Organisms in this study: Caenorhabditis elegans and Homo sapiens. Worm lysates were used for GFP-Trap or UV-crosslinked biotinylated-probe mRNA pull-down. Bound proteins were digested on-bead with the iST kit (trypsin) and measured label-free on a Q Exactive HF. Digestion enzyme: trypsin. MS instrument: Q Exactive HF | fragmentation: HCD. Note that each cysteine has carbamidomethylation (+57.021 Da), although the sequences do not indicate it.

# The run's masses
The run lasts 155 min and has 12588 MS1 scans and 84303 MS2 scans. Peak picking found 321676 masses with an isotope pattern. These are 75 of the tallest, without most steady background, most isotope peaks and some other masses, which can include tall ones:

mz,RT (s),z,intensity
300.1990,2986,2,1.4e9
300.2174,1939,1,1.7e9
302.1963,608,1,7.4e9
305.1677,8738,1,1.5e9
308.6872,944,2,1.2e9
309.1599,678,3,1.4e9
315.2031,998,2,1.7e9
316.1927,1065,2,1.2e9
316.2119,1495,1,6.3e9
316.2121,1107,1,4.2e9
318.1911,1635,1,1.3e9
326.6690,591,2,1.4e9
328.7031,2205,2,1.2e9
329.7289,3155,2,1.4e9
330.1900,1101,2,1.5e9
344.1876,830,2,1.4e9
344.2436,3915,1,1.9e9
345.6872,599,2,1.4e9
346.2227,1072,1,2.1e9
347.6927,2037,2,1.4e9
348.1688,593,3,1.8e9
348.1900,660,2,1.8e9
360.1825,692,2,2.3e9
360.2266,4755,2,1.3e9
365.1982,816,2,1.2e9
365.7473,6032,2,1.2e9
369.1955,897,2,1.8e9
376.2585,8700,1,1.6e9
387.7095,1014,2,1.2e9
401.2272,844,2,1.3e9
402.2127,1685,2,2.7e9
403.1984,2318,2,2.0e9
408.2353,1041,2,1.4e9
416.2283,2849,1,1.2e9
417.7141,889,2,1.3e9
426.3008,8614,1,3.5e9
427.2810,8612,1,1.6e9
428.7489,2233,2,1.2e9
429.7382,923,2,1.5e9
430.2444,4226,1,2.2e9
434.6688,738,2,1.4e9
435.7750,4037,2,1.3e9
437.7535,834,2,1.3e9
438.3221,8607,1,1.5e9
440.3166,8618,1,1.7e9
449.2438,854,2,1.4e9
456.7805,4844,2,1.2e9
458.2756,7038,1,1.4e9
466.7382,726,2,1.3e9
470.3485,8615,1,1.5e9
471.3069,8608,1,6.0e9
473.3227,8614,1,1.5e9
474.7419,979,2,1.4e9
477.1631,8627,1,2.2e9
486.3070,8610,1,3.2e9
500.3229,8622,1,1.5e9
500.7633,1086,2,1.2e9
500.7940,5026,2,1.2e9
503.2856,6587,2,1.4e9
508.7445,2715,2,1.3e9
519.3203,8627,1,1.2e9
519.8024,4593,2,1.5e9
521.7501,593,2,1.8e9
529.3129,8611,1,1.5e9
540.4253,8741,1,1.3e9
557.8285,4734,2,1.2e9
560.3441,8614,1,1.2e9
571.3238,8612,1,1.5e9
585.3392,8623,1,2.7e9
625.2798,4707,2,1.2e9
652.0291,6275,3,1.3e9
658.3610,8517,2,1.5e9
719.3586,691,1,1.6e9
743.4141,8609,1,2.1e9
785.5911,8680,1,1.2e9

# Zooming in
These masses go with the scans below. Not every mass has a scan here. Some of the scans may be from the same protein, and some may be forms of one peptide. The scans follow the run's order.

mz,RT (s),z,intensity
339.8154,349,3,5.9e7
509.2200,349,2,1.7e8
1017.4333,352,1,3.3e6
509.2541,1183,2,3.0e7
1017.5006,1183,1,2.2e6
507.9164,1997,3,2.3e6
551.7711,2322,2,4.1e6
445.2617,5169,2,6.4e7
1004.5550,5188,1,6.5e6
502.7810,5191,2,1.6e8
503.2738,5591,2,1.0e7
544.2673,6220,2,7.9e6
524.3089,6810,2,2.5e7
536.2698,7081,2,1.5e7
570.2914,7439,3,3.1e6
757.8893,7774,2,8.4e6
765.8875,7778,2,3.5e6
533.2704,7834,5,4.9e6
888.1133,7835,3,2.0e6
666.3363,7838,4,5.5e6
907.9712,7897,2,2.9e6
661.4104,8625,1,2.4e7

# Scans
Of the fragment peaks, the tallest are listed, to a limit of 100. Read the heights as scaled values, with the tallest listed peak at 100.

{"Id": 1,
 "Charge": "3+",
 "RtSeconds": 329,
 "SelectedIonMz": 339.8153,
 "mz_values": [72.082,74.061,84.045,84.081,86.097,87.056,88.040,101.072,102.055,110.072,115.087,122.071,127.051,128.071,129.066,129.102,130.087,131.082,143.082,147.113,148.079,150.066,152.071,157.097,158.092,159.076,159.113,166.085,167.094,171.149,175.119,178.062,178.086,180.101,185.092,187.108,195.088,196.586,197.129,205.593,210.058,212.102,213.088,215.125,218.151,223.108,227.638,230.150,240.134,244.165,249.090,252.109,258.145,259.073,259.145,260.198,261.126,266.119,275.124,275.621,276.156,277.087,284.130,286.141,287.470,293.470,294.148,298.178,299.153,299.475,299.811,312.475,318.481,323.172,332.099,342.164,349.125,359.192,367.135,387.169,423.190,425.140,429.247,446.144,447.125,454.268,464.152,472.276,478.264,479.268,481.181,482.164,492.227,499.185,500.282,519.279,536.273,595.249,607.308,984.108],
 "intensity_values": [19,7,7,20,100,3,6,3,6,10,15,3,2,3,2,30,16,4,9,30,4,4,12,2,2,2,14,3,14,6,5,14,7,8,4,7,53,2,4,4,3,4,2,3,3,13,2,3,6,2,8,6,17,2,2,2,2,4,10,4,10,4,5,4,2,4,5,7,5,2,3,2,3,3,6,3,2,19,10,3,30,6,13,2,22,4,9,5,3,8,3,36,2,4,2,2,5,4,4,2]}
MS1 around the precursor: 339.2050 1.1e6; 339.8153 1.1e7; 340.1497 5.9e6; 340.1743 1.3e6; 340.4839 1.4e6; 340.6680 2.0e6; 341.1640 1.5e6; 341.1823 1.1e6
Peak annotations:
| m/z | ion |
|---|---|
| 74.061 | y1++ |
| 84.045 | E-H2O immonium |
| 84.081 | K-NH3 immonium |
| 86.097 | L/I immonium |
| 88.040 | D immonium |
| 102.055 | E immonium |
| 110.072 | H immonium |
| 129.102 | y1-H2O |
| 130.087 | y1-NH3 |
| 147.113 | y1 |
| 167.094 | a2 |
| 180.101 | y3-CH4SO++ |
| 195.088 | b2 |
| 212.102 | y3++ |
| 249.090 | internal M[+15.9949]E-CO |
| 252.109 | b3 |
| 258.145 | y2-H2O |
| 259.073 | internal M[+15.9949]E-H2O |
| 261.126 | internal IM[+15.9949] |
| 275.124 | y7+++ |
| 276.156 | y2 |
| 277.087 | internal M[+15.9949]E |
| 318.481 | prec-CH4SO+++ |
| 349.125 | b4-H2O |
| 359.192 | y3-CH4SO |
| 367.135 | b4 |
| 423.190 | y3 |
| 425.140 | internal HGDD |
| 464.152 | b5-H2O |
| 472.276 | y4-CH4SO |
| 482.164 | b5 |
| 536.273 | y4 |
| 595.249 | b6 |
Rank 1: GHGDDIM[+15.9949]EK
Reliability: confident, 99%

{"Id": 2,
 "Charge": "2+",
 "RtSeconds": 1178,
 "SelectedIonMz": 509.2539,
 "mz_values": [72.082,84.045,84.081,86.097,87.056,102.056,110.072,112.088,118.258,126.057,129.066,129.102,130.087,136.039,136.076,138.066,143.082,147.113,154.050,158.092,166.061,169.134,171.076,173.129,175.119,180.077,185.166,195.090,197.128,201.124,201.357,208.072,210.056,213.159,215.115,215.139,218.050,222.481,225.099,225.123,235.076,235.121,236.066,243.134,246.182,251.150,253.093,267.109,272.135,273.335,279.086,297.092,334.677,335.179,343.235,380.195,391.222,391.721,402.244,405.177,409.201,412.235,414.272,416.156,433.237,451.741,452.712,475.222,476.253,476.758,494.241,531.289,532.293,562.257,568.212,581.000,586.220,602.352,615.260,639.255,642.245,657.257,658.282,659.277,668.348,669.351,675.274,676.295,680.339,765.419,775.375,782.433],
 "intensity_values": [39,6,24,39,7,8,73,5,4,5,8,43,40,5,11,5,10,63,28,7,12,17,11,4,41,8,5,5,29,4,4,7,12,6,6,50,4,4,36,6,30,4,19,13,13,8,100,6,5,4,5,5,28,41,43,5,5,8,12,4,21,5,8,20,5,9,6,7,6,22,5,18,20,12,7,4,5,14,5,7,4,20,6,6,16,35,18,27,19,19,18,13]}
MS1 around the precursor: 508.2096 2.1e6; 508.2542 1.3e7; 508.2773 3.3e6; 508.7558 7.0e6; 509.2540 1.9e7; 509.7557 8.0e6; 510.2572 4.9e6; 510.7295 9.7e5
Peak annotations:
| m/z | ion |
|---|---|
| 72.082 | V immonium |
| 84.081 | K-NH3 immonium |
| 110.072 | H immonium |
| 129.102 | y1-H2O |
| 130.087 | y1-NH3 |
| 136.076 | Y immonium |
| 147.113 | y1 |
| 225.099 | a2 |
| 246.182 | y2 |
| 253.093 | b2 |
| 343.235 | y3 |
| 414.272 | y4 |
| 416.156 | b3 |
| 451.741 | y8++ |
| 602.352 | y6 |
| 657.257 | b6-H2O |
| 675.274 | b6 |
| 765.419 | y7 |
Rank 1: DHYSTAPVK
Reliability: confident, 99%

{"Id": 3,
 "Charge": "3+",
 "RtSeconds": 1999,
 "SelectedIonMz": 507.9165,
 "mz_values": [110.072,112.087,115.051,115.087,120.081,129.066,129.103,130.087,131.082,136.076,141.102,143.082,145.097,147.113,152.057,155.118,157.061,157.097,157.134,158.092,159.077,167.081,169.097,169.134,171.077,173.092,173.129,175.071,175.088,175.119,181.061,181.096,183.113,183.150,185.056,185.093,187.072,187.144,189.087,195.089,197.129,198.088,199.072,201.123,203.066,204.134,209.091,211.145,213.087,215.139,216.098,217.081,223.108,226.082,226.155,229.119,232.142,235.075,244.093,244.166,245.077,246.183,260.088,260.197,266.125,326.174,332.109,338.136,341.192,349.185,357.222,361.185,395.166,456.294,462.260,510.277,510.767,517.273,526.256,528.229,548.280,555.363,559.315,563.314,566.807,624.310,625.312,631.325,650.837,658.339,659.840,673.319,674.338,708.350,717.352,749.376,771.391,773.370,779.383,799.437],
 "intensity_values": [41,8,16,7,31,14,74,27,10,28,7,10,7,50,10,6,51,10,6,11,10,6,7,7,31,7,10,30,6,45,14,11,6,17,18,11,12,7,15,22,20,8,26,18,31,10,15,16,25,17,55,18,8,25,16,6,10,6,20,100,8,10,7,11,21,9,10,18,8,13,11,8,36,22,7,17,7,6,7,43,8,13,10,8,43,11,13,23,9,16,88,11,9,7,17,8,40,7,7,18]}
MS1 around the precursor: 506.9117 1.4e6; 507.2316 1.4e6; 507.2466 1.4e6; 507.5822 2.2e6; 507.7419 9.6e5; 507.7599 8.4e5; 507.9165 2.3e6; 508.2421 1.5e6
Peak annotations:
| m/z | ion |
|---|---|
| 112.087 | R-NH3 immonium |
| 158.092 | y1-NH3 |
| 175.071 | a2 |
| 175.119 | y1 |
| 185.056 | b2-H2O |
| 203.066 | b2 |
| 260.088 | b3 |
| 349.185 | y3 |
| 462.260 | y4 |
| 563.314 | y5 |
| 566.807 | y10++ |
| 631.325 | y11++ |
| 650.837 | y12-H2O++ |
| 659.840 | y12++ |
| 674.338 | y6-H2O |
| 708.350 | y13-H2O++ |
| 717.352 | y13++ |
| 749.376 | y7 |
Rank 1: SDGELNRGETLSSR isolated at M+1
Reliability: confident, 99%

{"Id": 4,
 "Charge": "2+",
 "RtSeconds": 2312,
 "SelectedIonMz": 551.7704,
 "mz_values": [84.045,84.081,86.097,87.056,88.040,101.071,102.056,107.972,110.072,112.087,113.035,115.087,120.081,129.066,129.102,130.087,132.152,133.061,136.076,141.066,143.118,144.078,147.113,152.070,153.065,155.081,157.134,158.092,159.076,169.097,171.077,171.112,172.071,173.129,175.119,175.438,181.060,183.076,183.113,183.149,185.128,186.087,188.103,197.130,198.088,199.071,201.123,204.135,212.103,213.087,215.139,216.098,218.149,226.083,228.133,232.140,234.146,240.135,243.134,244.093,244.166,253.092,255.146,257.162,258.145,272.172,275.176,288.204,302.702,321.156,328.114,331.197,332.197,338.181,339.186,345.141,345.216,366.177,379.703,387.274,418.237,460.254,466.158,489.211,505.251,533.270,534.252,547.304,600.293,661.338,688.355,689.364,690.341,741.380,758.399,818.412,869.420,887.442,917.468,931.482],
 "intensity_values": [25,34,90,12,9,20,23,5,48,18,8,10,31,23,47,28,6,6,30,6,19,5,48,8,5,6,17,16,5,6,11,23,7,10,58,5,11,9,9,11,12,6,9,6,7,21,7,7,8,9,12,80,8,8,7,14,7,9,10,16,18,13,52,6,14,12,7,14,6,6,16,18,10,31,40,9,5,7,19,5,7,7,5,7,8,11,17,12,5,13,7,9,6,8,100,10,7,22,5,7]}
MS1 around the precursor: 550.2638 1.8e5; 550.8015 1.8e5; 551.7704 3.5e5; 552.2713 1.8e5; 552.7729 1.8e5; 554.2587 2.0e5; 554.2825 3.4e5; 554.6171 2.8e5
Peak annotations:
| m/z | ion |
|---|---|
| 84.045 | E-H2O immonium |
| 86.097 | L/I immonium |
| 87.056 | N immonium |
| 102.056 | E immonium |
| 112.087 | R-NH3 immonium |
| 158.092 | y1-NH3 |
| 175.119 | y1 |
| 188.103 | a2 |
| 198.088 | b2-H2O |
| 199.071 | b2-NH3 |
| 216.098 | b2 |
| 288.204 | y2 |
| 328.114 | b3-NH3 |
| 345.141 | b3 |
| 379.703 | y6++ |
| 387.274 | y3 |
| 547.304 | y4 |
| 741.380 | y6-NH3 |
| 758.399 | y6 |
| 887.442 | y7 |
Rank 1: TNEPNCVLR
Reliability: confident, 99%

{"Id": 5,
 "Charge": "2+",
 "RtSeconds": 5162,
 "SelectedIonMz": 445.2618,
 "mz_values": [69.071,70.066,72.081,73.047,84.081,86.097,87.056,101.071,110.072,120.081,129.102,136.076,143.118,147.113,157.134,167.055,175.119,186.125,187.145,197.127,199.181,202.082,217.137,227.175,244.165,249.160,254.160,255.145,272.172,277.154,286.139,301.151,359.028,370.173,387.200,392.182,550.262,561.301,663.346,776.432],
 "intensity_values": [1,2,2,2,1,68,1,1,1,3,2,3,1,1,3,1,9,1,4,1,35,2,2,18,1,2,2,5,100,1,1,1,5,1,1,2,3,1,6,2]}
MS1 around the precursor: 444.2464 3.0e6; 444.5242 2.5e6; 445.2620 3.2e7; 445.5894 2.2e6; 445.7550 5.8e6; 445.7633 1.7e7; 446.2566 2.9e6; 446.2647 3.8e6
Peak annotations:
| m/z | ion |
|---|---|
| 70.066 | P immonium |
| 86.097 | L/I immonium |
| 136.076 | Y immonium |
| 175.119 | y1 |
| 199.181 | a2 |
| 227.175 | b2 |
| 249.160 | internal IY-CO |
| 254.160 | y2-H2O |
| 255.145 | y2-NH3 |
| 272.172 | y2 |
| 277.154 | internal IY |
| 370.173 | y3-NH3 |
| 387.200 | y3 |
| 392.182 | internal IYD |
| 550.262 | y4 |
| 663.346 | y5 |
| 776.432 | y6 |
Rank 1: LLIYDPR
Reliability: confident, 99%

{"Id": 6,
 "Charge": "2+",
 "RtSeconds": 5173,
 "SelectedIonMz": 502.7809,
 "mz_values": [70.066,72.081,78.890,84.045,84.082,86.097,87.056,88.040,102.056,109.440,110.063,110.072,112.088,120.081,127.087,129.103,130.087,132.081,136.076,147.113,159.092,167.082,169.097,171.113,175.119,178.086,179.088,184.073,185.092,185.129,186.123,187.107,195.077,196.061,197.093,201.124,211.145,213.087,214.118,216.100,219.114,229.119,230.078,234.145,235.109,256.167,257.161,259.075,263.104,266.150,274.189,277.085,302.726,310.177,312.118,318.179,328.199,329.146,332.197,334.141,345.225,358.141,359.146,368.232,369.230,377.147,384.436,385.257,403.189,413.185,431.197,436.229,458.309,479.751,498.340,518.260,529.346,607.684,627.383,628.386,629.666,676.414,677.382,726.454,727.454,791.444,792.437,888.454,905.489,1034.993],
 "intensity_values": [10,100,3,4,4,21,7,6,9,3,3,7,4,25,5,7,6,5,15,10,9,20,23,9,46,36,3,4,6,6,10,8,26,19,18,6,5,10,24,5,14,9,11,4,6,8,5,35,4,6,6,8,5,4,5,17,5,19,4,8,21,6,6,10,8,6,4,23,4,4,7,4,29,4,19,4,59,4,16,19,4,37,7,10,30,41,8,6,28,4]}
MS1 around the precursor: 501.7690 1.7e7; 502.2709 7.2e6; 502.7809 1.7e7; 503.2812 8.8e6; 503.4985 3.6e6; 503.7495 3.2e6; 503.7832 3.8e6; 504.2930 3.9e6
Peak annotations:
| m/z | ion |
|---|---|
| 72.081 | V immonium |
| 86.097 | L/I immonium |
| 87.056 | N immonium |
| 88.040 | D immonium |
| 112.088 | R-NH3 immonium |
| 120.081 | F immonium |
| 171.113 | internal AV |
| 175.119 | y1 |
| 185.129 | internal AL |
| 186.123 | a2 |
| 197.093 | b2-NH3 |
| 214.118 | b2 |
| 219.114 | internal FA |
| 230.078 | internal ND |
| 235.109 | internal DF-CO |
| 256.167 | internal ALA |
| 257.161 | y2-NH3 |
| 263.104 | internal DF |
| 274.189 | y2 |
| 312.118 | b3-NH3 |
| 328.199 | y3-NH3 |
| 329.146 | b3 |
| 332.197 | internal FAL |
| 334.141 | internal DFA |
| 345.225 | y3 |
| 377.147 | internal NDF |
| 458.309 | y4 |
| 529.346 | y5 |
| 676.414 | y6 |
| 791.444 | y7 |
| 888.454 | y8-NH3 |
| 905.489 | y8 |
Rank 1: VNDFALAVR
Reliability: confident, 99%

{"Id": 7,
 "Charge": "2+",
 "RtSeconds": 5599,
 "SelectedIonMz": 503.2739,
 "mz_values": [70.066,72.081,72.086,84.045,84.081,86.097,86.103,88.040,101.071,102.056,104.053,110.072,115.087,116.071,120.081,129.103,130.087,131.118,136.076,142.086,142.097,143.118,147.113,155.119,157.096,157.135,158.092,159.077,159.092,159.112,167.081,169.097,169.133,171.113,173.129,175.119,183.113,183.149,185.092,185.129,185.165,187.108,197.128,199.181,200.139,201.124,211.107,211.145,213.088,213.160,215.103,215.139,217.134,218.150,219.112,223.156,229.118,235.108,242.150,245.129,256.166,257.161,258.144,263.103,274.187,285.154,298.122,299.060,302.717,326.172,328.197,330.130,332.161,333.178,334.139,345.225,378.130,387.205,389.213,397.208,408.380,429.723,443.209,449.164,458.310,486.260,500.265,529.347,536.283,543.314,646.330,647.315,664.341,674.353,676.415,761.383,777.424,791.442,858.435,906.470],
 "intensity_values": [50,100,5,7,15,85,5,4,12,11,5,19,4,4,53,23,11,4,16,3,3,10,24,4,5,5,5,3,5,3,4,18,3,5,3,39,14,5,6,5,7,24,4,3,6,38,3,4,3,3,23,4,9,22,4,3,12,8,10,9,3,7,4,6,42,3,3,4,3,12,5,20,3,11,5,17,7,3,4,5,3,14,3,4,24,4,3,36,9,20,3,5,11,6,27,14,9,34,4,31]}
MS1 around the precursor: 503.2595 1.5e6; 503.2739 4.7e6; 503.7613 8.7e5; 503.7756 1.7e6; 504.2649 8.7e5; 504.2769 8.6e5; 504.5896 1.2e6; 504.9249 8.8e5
Relative to scan 6, this peptide measures about 0.99 Da heavier. Recurring here: that scan's y1, y2, y3, y4, y5, y6 and y7. Shifted by that mass: scan 6's b2 to 215.103, b3 to 330.130, y8 to 906.470.
Peak annotations:
| m/z | ion |
|---|---|
| 72.081 | V immonium |
| 86.097 | L/I immonium |
| 88.040 | D immonium |
| 120.081 | F immonium |
| 143.118 | internal AV-CO |
| 157.135 | internal AL-CO |
| 158.092 | y1-NH3 |
| 171.113 | internal AV |
| 175.119 | y1 |
| 185.129 | internal AL |
| 187.108 | a2 |
| 215.103 | b2 |
| 219.112 | internal FA |
| 235.108 | internal DF-CO |
| 256.166 | internal ALA |
| 257.161 | y2-NH3 |
| 263.103 | internal DF |
| 274.187 | y2 |
| 328.197 | y3-NH3 |
| 330.130 | b3 |
| 334.139 | internal DFA |
| 345.225 | y3 |
| 378.130 | internal N[+0.9840]DF |
| 449.164 | internal N[+0.9840]DFA |
| 458.310 | y4 |
| 529.347 | y5 |
| 676.415 | y6 |
| 791.442 | y7 |
| 906.470 | y8 |
Rank 1: VN[+0.9840]DFALAVR
Reliability: confident, 99%

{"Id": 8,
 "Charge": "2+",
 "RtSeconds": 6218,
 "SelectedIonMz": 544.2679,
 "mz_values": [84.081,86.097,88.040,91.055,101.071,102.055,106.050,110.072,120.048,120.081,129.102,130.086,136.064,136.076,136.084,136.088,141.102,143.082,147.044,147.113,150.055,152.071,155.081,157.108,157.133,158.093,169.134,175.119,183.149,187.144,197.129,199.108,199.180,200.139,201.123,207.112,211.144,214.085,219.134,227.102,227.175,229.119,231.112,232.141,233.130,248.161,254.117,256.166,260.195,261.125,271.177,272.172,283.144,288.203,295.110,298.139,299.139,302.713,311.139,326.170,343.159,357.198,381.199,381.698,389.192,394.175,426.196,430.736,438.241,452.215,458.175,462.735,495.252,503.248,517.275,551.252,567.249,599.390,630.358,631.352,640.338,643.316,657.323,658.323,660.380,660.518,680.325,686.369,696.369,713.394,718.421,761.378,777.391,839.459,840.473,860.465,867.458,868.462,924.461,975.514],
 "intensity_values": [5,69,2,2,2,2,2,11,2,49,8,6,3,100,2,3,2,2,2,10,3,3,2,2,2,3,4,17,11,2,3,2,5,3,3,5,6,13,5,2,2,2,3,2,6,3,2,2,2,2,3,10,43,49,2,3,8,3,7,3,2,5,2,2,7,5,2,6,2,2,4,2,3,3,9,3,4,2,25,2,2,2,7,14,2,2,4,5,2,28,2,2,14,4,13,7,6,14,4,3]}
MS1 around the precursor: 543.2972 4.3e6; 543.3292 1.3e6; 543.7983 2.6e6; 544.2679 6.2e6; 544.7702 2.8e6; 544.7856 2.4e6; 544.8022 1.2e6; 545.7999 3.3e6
Peak annotations:
| m/z | ion |
|---|---|
| 86.097 | L/I immonium |
| 88.040 | D immonium |
| 120.081 | F immonium |
| 136.076 | Y immonium |
| 157.108 | y1-H2O |
| 158.093 | y1-NH3 |
| 175.119 | y1 |
| 201.123 | internal DL-CO |
| 229.119 | internal DL |
| 233.130 | internal M[+15.9949]L-CO |
| 261.125 | internal M[+15.9949]L |
| 271.177 | y2-NH3 |
| 283.144 | a2 |
| 288.203 | y2 |
| 295.110 | internal FM[+15.9949] |
| 311.139 | b2 |
| 343.159 | internal LND |
| 394.175 | b3-CH4SO |
| 430.736 | y7-CH4SO++ |
| 458.175 | b3 |
| 462.735 | y7++ |
| 517.275 | y4 |
| 630.358 | y5 |
| 713.394 | y6-CH4SO |
| 777.391 | y6 |
| 860.465 | y7-CH4SO |
| 924.461 | y7 |
Rank 1: YFM[+15.9949]LNDLR
Reliability: confident, 99%

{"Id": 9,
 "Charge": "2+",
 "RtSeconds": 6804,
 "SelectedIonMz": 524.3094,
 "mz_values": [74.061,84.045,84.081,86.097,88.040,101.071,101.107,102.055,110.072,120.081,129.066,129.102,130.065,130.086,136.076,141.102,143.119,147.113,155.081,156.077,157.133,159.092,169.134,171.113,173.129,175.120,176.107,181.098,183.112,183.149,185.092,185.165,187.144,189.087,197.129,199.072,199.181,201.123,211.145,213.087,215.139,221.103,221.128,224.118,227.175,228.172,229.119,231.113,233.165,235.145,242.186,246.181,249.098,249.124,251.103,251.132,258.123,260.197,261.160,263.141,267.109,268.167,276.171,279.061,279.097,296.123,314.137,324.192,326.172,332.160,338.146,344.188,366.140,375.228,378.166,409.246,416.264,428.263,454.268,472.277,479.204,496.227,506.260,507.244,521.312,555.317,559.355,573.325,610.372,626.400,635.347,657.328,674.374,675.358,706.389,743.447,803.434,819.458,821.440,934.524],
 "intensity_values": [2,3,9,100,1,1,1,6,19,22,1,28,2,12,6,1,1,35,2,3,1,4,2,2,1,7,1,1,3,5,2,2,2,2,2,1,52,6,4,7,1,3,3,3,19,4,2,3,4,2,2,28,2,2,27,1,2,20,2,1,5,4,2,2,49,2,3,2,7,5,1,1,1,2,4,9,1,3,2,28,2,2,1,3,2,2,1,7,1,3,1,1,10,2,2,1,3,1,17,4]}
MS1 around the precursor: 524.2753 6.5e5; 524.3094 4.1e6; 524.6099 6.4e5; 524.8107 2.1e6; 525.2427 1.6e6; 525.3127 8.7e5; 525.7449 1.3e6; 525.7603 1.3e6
Peak annotations:
| m/z | ion |
|---|---|
| 74.061 | T immonium |
| 84.081 | K-NH3 immonium |
| 86.097 | L/I immonium |
| 88.040 | D immonium |
| 101.107 | K immonium |
| 120.081 | F immonium |
| 129.102 | y1-H2O |
| 130.086 | y1-NH3 |
| 147.113 | y1 |
| 185.092 | internal PD-CO |
| 199.181 | a2 |
| 201.123 | internal DL-CO |
| 213.087 | internal PD |
| 221.128 | internal FT-CO |
| 227.175 | b2 |
| 229.119 | internal DL |
| 231.113 | internal FT-H2O |
| 233.165 | internal LF-CO |
| 242.186 | y2-H2O |
| 249.124 | internal FT |
| 260.197 | y2 |
| 261.160 | internal LF |
| 296.123 | internal TPD-H2O |
| 314.137 | internal TPD |
| 326.172 | internal PDL |
| 375.228 | y3 |
| 454.268 | y4-H2O |
| 472.277 | y4 |
| 555.317 | y5-H2O |
| 573.325 | y5 |
| 674.374 | y6 |
| 803.434 | y7-H2O |
| 821.440 | y7 |
| 934.524 | y8 |
Rank 1: ILFTTPDLK
Reliability: confident, 99%

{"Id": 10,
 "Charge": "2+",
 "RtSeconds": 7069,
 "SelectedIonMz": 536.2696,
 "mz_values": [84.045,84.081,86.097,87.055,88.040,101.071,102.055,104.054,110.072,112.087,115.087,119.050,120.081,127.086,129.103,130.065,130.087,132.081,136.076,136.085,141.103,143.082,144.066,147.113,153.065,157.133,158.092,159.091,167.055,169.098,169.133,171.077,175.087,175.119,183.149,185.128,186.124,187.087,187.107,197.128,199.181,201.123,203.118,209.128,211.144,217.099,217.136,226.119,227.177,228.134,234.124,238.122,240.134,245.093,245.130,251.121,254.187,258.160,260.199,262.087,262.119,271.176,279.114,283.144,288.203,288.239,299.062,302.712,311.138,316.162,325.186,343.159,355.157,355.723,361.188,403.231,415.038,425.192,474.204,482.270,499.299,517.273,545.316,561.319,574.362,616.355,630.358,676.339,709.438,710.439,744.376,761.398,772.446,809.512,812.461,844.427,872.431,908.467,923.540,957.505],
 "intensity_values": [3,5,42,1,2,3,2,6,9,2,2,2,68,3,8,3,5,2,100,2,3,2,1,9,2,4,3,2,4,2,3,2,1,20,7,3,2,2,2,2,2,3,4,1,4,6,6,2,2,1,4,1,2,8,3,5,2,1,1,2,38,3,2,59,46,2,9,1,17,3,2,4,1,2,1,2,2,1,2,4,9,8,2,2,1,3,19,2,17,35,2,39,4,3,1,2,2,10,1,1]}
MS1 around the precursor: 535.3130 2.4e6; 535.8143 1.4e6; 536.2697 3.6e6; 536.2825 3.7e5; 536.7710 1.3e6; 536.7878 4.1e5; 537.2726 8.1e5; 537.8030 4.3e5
Against scan 8, this peptide measures about 16.00 Da lighter. Recurring here: scan 8's b2, y1, y2, y4 and y5. Moved by the same mass: scan 8's y6 to 761.398, y7 to 908.467.
Peak annotations:
| m/z | ion |
|---|---|
| 86.097 | L/I immonium |
| 87.055 | N immonium |
| 88.040 | D immonium |
| 104.054 | M immonium |
| 112.087 | R-NH3 immonium |
| 120.081 | F immonium |
| 136.076 | Y immonium |
| 158.092 | y1-NH3 |
| 175.119 | y1 |
| 217.136 | internal ML-CO |
| 228.134 | internal LN |
| 245.130 | internal ML |
| 251.121 | internal FM-CO |
| 271.176 | y2-NH3 |
| 279.114 | internal FM |
| 283.144 | a2 |
| 288.203 | y2 |
| 311.138 | b2 |
| 343.159 | internal LND |
| 403.231 | y3 |
| 474.204 | internal MLND |
| 517.273 | y4 |
| 630.358 | y5 |
| 744.376 | y6-NH3 |
| 761.398 | y6 |
| 908.467 | y7 |
Rank 1: YFMLNDLR
Reliability: confident, 99%

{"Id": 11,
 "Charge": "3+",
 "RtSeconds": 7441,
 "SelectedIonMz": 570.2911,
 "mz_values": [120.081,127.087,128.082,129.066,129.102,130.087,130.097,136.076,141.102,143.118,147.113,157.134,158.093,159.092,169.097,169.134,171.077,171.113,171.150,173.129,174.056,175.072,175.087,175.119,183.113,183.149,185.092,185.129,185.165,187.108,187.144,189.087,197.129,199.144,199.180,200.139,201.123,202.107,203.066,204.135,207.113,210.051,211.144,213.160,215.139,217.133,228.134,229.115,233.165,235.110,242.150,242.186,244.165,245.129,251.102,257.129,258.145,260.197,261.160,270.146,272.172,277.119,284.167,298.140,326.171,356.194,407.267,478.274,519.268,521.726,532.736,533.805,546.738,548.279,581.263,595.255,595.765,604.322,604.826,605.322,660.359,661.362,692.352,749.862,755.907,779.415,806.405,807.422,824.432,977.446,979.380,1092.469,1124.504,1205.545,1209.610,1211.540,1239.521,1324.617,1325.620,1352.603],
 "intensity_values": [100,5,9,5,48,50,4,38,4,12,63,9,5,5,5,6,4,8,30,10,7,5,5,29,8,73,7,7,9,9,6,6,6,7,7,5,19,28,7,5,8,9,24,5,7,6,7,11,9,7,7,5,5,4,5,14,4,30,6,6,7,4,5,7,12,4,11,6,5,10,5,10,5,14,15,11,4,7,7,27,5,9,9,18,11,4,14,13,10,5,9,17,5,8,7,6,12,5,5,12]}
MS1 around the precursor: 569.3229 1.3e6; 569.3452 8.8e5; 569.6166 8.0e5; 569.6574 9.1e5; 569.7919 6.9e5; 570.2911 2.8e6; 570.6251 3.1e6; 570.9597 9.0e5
Peak annotations:
| m/z | ion |
|---|---|
| 120.081 | F immonium |
| 129.102 | y1-H2O |
| 130.087 | y1-NH3 |
| 147.113 | y1 |
| 183.149 | a2 |
| 204.135 | y3++ |
| 211.144 | b2 |
| 242.186 | y2-H2O |
| 260.197 | y2 |
| 326.171 | b3 |
| 407.267 | y3 |
| 521.726 | b9++ |
| 533.805 | y8++ |
| 595.255 | b10++ |
| 692.352 | y11++ |
| 749.862 | y12++ |
| 806.405 | y13++ |
Rank 1: PLDSDDERNFLFLK
Reliability: confident, 99%

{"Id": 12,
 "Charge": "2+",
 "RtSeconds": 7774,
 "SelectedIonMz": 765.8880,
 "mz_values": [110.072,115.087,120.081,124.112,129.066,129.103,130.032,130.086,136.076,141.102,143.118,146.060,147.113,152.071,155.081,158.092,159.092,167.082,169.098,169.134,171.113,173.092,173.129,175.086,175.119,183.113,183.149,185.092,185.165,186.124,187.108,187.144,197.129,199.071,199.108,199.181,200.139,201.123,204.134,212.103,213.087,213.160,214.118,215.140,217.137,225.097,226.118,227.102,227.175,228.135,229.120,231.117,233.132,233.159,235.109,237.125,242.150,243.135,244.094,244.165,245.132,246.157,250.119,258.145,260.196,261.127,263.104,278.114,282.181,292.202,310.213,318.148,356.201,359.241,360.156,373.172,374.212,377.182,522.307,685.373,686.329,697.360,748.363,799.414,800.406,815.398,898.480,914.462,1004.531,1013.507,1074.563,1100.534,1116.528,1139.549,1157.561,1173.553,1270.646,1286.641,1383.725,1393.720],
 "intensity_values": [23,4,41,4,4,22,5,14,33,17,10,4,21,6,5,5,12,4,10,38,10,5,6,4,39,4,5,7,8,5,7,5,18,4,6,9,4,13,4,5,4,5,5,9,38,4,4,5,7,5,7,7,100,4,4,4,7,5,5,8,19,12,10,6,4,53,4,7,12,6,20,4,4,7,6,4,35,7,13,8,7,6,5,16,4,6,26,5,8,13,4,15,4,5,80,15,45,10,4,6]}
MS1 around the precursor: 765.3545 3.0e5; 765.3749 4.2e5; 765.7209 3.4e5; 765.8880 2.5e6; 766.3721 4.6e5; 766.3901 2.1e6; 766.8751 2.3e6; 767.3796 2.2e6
Peak annotations:
| m/z | ion |
|---|---|
| 136.076 | Y immonium |
| 143.118 | internal LG-CO |
| 158.092 | y1-NH3 |
| 171.113 | internal LG |
| 175.119 | y1 |
| 186.124 | internal VN-CO |
| 197.129 | b2-CH4SO |
| 199.181 | internal LL-CO |
| 214.118 | internal VN |
| 227.175 | internal LL |
| 233.132 | a2 |
| 246.157 | y2 |
| 250.119 | internal NY-CO |
| 258.145 | internal LGS |
| 261.127 | b2 |
| 278.114 | internal NY |
| 310.213 | b3-CH4SO |
| 356.201 | b3-H2O |
| 359.241 | y3 |
| 373.172 | internal LGSD |
| 374.212 | b3 |
| 377.182 | internal VNY |
| 522.307 | y4 |
| 685.373 | y5 |
| 799.414 | y6 |
| 898.480 | y7 |
| 1013.507 | y8 |
| 1100.534 | y9 |
| 1139.549 | y10-H2O |
| 1157.561 | y10 |
| 1270.646 | y11 |
| 1383.725 | y12 |
Rank 1: M[+15.9949]LLGSDVNYYIAR
Reliability: confident, 99%

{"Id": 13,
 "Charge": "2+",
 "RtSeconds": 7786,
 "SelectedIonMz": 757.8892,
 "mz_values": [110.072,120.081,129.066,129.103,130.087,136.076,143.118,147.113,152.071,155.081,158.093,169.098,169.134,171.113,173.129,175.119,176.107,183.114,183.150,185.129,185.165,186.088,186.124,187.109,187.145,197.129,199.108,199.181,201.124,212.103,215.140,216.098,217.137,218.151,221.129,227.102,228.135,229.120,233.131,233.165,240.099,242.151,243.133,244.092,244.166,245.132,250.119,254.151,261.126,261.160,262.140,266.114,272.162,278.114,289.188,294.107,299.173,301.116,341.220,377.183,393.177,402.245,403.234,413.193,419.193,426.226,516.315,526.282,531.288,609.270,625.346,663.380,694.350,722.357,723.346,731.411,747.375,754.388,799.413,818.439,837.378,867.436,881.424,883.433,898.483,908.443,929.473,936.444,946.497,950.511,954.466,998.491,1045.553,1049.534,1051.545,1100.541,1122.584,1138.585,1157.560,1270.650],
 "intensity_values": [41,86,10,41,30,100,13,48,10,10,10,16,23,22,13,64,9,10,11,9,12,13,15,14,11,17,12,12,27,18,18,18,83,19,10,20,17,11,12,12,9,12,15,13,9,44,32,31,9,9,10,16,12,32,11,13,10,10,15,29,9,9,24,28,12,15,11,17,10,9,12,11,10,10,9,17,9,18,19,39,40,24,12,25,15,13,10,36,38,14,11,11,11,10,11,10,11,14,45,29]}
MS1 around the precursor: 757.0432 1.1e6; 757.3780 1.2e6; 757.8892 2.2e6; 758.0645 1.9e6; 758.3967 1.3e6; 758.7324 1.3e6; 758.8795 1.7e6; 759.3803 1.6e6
Against scan 12, the neutral mass is about 16.00 Da lighter. Recurring here: scan 12's y1, y6, y7, y9, y10 and y11. Moved by the same mass: scan 12's b2 to 245.132.
Peak annotations:
| m/z | ion |
|---|---|
| 136.076 | Y immonium |
| 158.093 | y1-NH3 |
| 175.119 | y1 |
| 217.137 | a2 |
| 245.132 | b2 |
| 377.183 | internal VNY |
| 799.413 | y6 |
| 898.483 | y7 |
| 1100.541 | y9 |
| 1157.560 | y10 |
| 1270.650 | y11 |
Rank 1: MLLGSDVNYYIAR
Reliability: confident, 99%

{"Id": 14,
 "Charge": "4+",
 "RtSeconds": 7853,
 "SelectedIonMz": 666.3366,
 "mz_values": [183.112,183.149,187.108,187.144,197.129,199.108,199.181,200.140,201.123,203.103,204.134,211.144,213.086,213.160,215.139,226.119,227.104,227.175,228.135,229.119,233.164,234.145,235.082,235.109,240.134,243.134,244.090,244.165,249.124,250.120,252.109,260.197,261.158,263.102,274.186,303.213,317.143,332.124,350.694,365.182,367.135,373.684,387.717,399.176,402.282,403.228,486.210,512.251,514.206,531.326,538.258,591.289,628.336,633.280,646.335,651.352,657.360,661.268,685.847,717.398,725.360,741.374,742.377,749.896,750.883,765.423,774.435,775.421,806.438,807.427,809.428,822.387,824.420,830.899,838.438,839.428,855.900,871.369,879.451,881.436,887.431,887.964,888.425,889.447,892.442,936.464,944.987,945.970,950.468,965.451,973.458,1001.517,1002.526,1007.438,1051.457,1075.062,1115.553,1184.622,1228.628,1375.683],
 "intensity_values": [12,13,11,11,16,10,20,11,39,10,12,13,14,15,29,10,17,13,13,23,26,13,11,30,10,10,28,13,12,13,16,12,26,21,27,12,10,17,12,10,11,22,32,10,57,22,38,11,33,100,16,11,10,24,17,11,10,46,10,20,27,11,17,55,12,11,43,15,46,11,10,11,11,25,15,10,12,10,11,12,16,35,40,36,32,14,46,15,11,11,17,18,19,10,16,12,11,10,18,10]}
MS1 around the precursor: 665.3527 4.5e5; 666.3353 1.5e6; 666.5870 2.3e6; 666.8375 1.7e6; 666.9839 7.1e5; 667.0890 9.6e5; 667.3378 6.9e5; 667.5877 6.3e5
Peak annotations:
| m/z | ion |
|---|---|
| 199.108 | internal PE-CO |
| 200.140 | internal IN-CO |
| 201.123 | internal ID-CO |
| 215.139 | internal EI-CO |
| 227.104 | internal PE |
| 228.135 | internal IN |
| 229.119 | internal ID |
| 233.164 | internal FI-CO |
| 235.109 | a2 |
| 243.134 | internal EI |
| 252.109 | internal NH |
| 261.158 | internal FI |
| 263.102 | b2 |
| 303.213 | y2 |
| 350.694 | y5-NH3++ |
| 367.135 | internal DNH |
| 387.717 | y6++ |
| 399.176 | internal NHF |
| 402.282 | y3 |
| 486.210 | a4 |
| 514.206 | b4 |
| 531.326 | y4 |
| 633.280 | a5 |
| 661.268 | b5 |
| 717.398 | y5 |
| 741.374 | y12-NH3++ |
| 749.896 | y12++ |
| 774.435 | y6 |
| 806.438 | y13++ |
| 822.387 | b13-NH3++ |
| 830.899 | b13++ |
| 871.369 | b7-NH3 |
| 879.451 | y14-NH3++ |
| 887.431 | b14++ |
| 887.964 | y14++ |
| 889.447 | y7 |
| 936.464 | y15-NH3++ |
| 944.987 | y15++ |
| 973.458 | b16++ |
| 1001.517 | y16++ |
| 1002.526 | y8 |
| 1051.457 | b8 |
| 1075.062 | y17++ |
| 1228.628 | y10 |
Rank 1: FDNHFINYLNRPEIDGWEVRK
Reliability: confident, 99%

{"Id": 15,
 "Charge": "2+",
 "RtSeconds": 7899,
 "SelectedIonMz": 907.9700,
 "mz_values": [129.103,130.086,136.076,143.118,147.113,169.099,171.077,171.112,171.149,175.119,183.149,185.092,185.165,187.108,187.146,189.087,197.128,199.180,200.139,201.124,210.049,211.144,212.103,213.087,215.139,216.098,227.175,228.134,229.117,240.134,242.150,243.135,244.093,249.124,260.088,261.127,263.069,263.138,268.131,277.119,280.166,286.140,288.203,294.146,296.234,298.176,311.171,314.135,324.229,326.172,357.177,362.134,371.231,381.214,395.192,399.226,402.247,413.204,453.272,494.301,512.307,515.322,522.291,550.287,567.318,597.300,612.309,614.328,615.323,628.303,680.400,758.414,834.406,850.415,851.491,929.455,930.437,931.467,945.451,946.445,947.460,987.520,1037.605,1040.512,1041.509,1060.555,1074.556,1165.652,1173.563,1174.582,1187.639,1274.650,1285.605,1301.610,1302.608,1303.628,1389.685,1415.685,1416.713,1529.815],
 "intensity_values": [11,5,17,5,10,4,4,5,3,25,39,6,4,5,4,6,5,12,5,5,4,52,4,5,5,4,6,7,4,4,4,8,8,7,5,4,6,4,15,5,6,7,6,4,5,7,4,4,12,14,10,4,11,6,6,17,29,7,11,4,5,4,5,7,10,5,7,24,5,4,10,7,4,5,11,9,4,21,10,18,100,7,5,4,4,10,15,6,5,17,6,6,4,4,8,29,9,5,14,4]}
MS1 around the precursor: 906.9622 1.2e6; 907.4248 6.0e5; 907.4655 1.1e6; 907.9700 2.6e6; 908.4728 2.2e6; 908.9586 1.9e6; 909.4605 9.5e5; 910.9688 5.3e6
Peak annotations:
| m/z | ion |
|---|---|
| 136.076 | Y immonium |
| 171.077 | b2-H2O |
| 175.119 | y1 |
| 189.087 | b2 |
| 268.131 | b3-H2O |
| 280.166 | internal SPL-H2O |
| 286.140 | b3 |
| 288.203 | y2 |
| 298.176 | internal SPL |
| 324.229 | internal PLI |
| 357.177 | internal IEN |
| 371.231 | a4 |
| 381.214 | b4-H2O |
| 399.226 | b4 |
| 402.247 | y3 |
| 453.272 | internal PLIE |
| 494.301 | b5-H2O |
| 512.307 | b5 |
| 567.318 | internal PLIEN |
| 597.300 | y5-NH3 |
| 614.328 | y5 |
| 680.400 | internal PLIENL |
| 834.406 | y7 |
| 929.455 | y8-H2O |
| 930.437 | y8-NH3 |
| 947.460 | y8 |
| 1060.555 | y9 |
| 1174.582 | y10 |
| 1285.605 | y11-H2O |
| 1303.628 | y11 |
| 1416.713 | y12 |
| 1529.815 | y13 |
Rank 1: TSPLIENLP[+15.9949]GYPDNIR
Reliability: likely, 75%

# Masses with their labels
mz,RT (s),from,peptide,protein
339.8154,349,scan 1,GHGDDIM[+15.9949]EK,cox-5A
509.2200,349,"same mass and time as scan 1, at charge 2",GHGDDIM[+15.9949]EK,cox-5A
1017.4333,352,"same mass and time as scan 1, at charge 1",GHGDDIM[+15.9949]EK,cox-5A
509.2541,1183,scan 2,DHYSTAPVK,Strictosidine synthase conserved region domain-containing protein (Q22437)
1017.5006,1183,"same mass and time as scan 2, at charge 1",DHYSTAPVK,Strictosidine synthase conserved region domain-containing protein (Q22437)
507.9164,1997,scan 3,SDGELNRGETLSSR isolated at M+1,aat-9
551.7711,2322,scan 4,TNEPNCVLR,C17H12.8
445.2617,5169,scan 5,LLIYDPR,Strictosidine synthase conserved region domain-containing protein (Q22437)
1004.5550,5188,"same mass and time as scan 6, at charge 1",VNDFALAVR,cox-5A
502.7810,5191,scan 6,VNDFALAVR,cox-5A
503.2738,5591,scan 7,VN[+0.9840]DFALAVR,cox-5A
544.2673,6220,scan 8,YFM[+15.9949]LNDLR,C17H12.8
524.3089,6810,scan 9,ILFTTPDLK,aat-9
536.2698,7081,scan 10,YFMLNDLR,C17H12.8
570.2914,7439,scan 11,PLDSDDERNFLFLK,mrps-7
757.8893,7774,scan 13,MLLGSDVNYYIAR,Strictosidine synthase conserved region domain-containing protein (Q22437)
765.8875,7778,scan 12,M[+15.9949]LLGSDVNYYIAR,Strictosidine synthase conserved region domain-containing protein (Q22437)
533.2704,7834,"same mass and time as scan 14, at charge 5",FDNHFINYLNRPEIDGWEVRK,cox-5A
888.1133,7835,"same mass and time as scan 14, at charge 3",FDNHFINYLNRPEIDGWEVRK,cox-5A
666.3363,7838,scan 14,FDNHFINYLNRPEIDGWEVRK,cox-5A
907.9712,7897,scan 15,TSPLIENLP[+15.9949]GYPDNIR (uncertain),"Strictosidine synthase conserved region domain-containing protein (Q22437), if the peptide is right"
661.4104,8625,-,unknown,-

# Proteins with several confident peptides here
- Scans 1, 6, 7 and 14: 3 peptides of Cytochrome c oxidase subunit 5A, mitochondrial (cox-5A, P55954). These scans cover residues 30-38, 44-64 and 91-99 of its 174 residues.
- Scans 2, 5, 12 and 13: 3 peptides of Strictosidine synthase conserved region domain-containing protein (CELE_T12G3.4, Q22437). These scans cover residues 261-267, 318-326 and 432-444 of its 447 residues. Scan 15 may belong here too.
- Scans 3 and 9: 2 peptides of Amino acid transporter (aat-9, Q9NA91). These scans cover residues 476-484 and 494-507 of its 541 residues.
- Scans 4, 8 and 10: 2 peptides of CUB-like domain-containing protein (C17H12.8, O45078). These scans cover residues 146-153 and 288-296 of its 348 residues.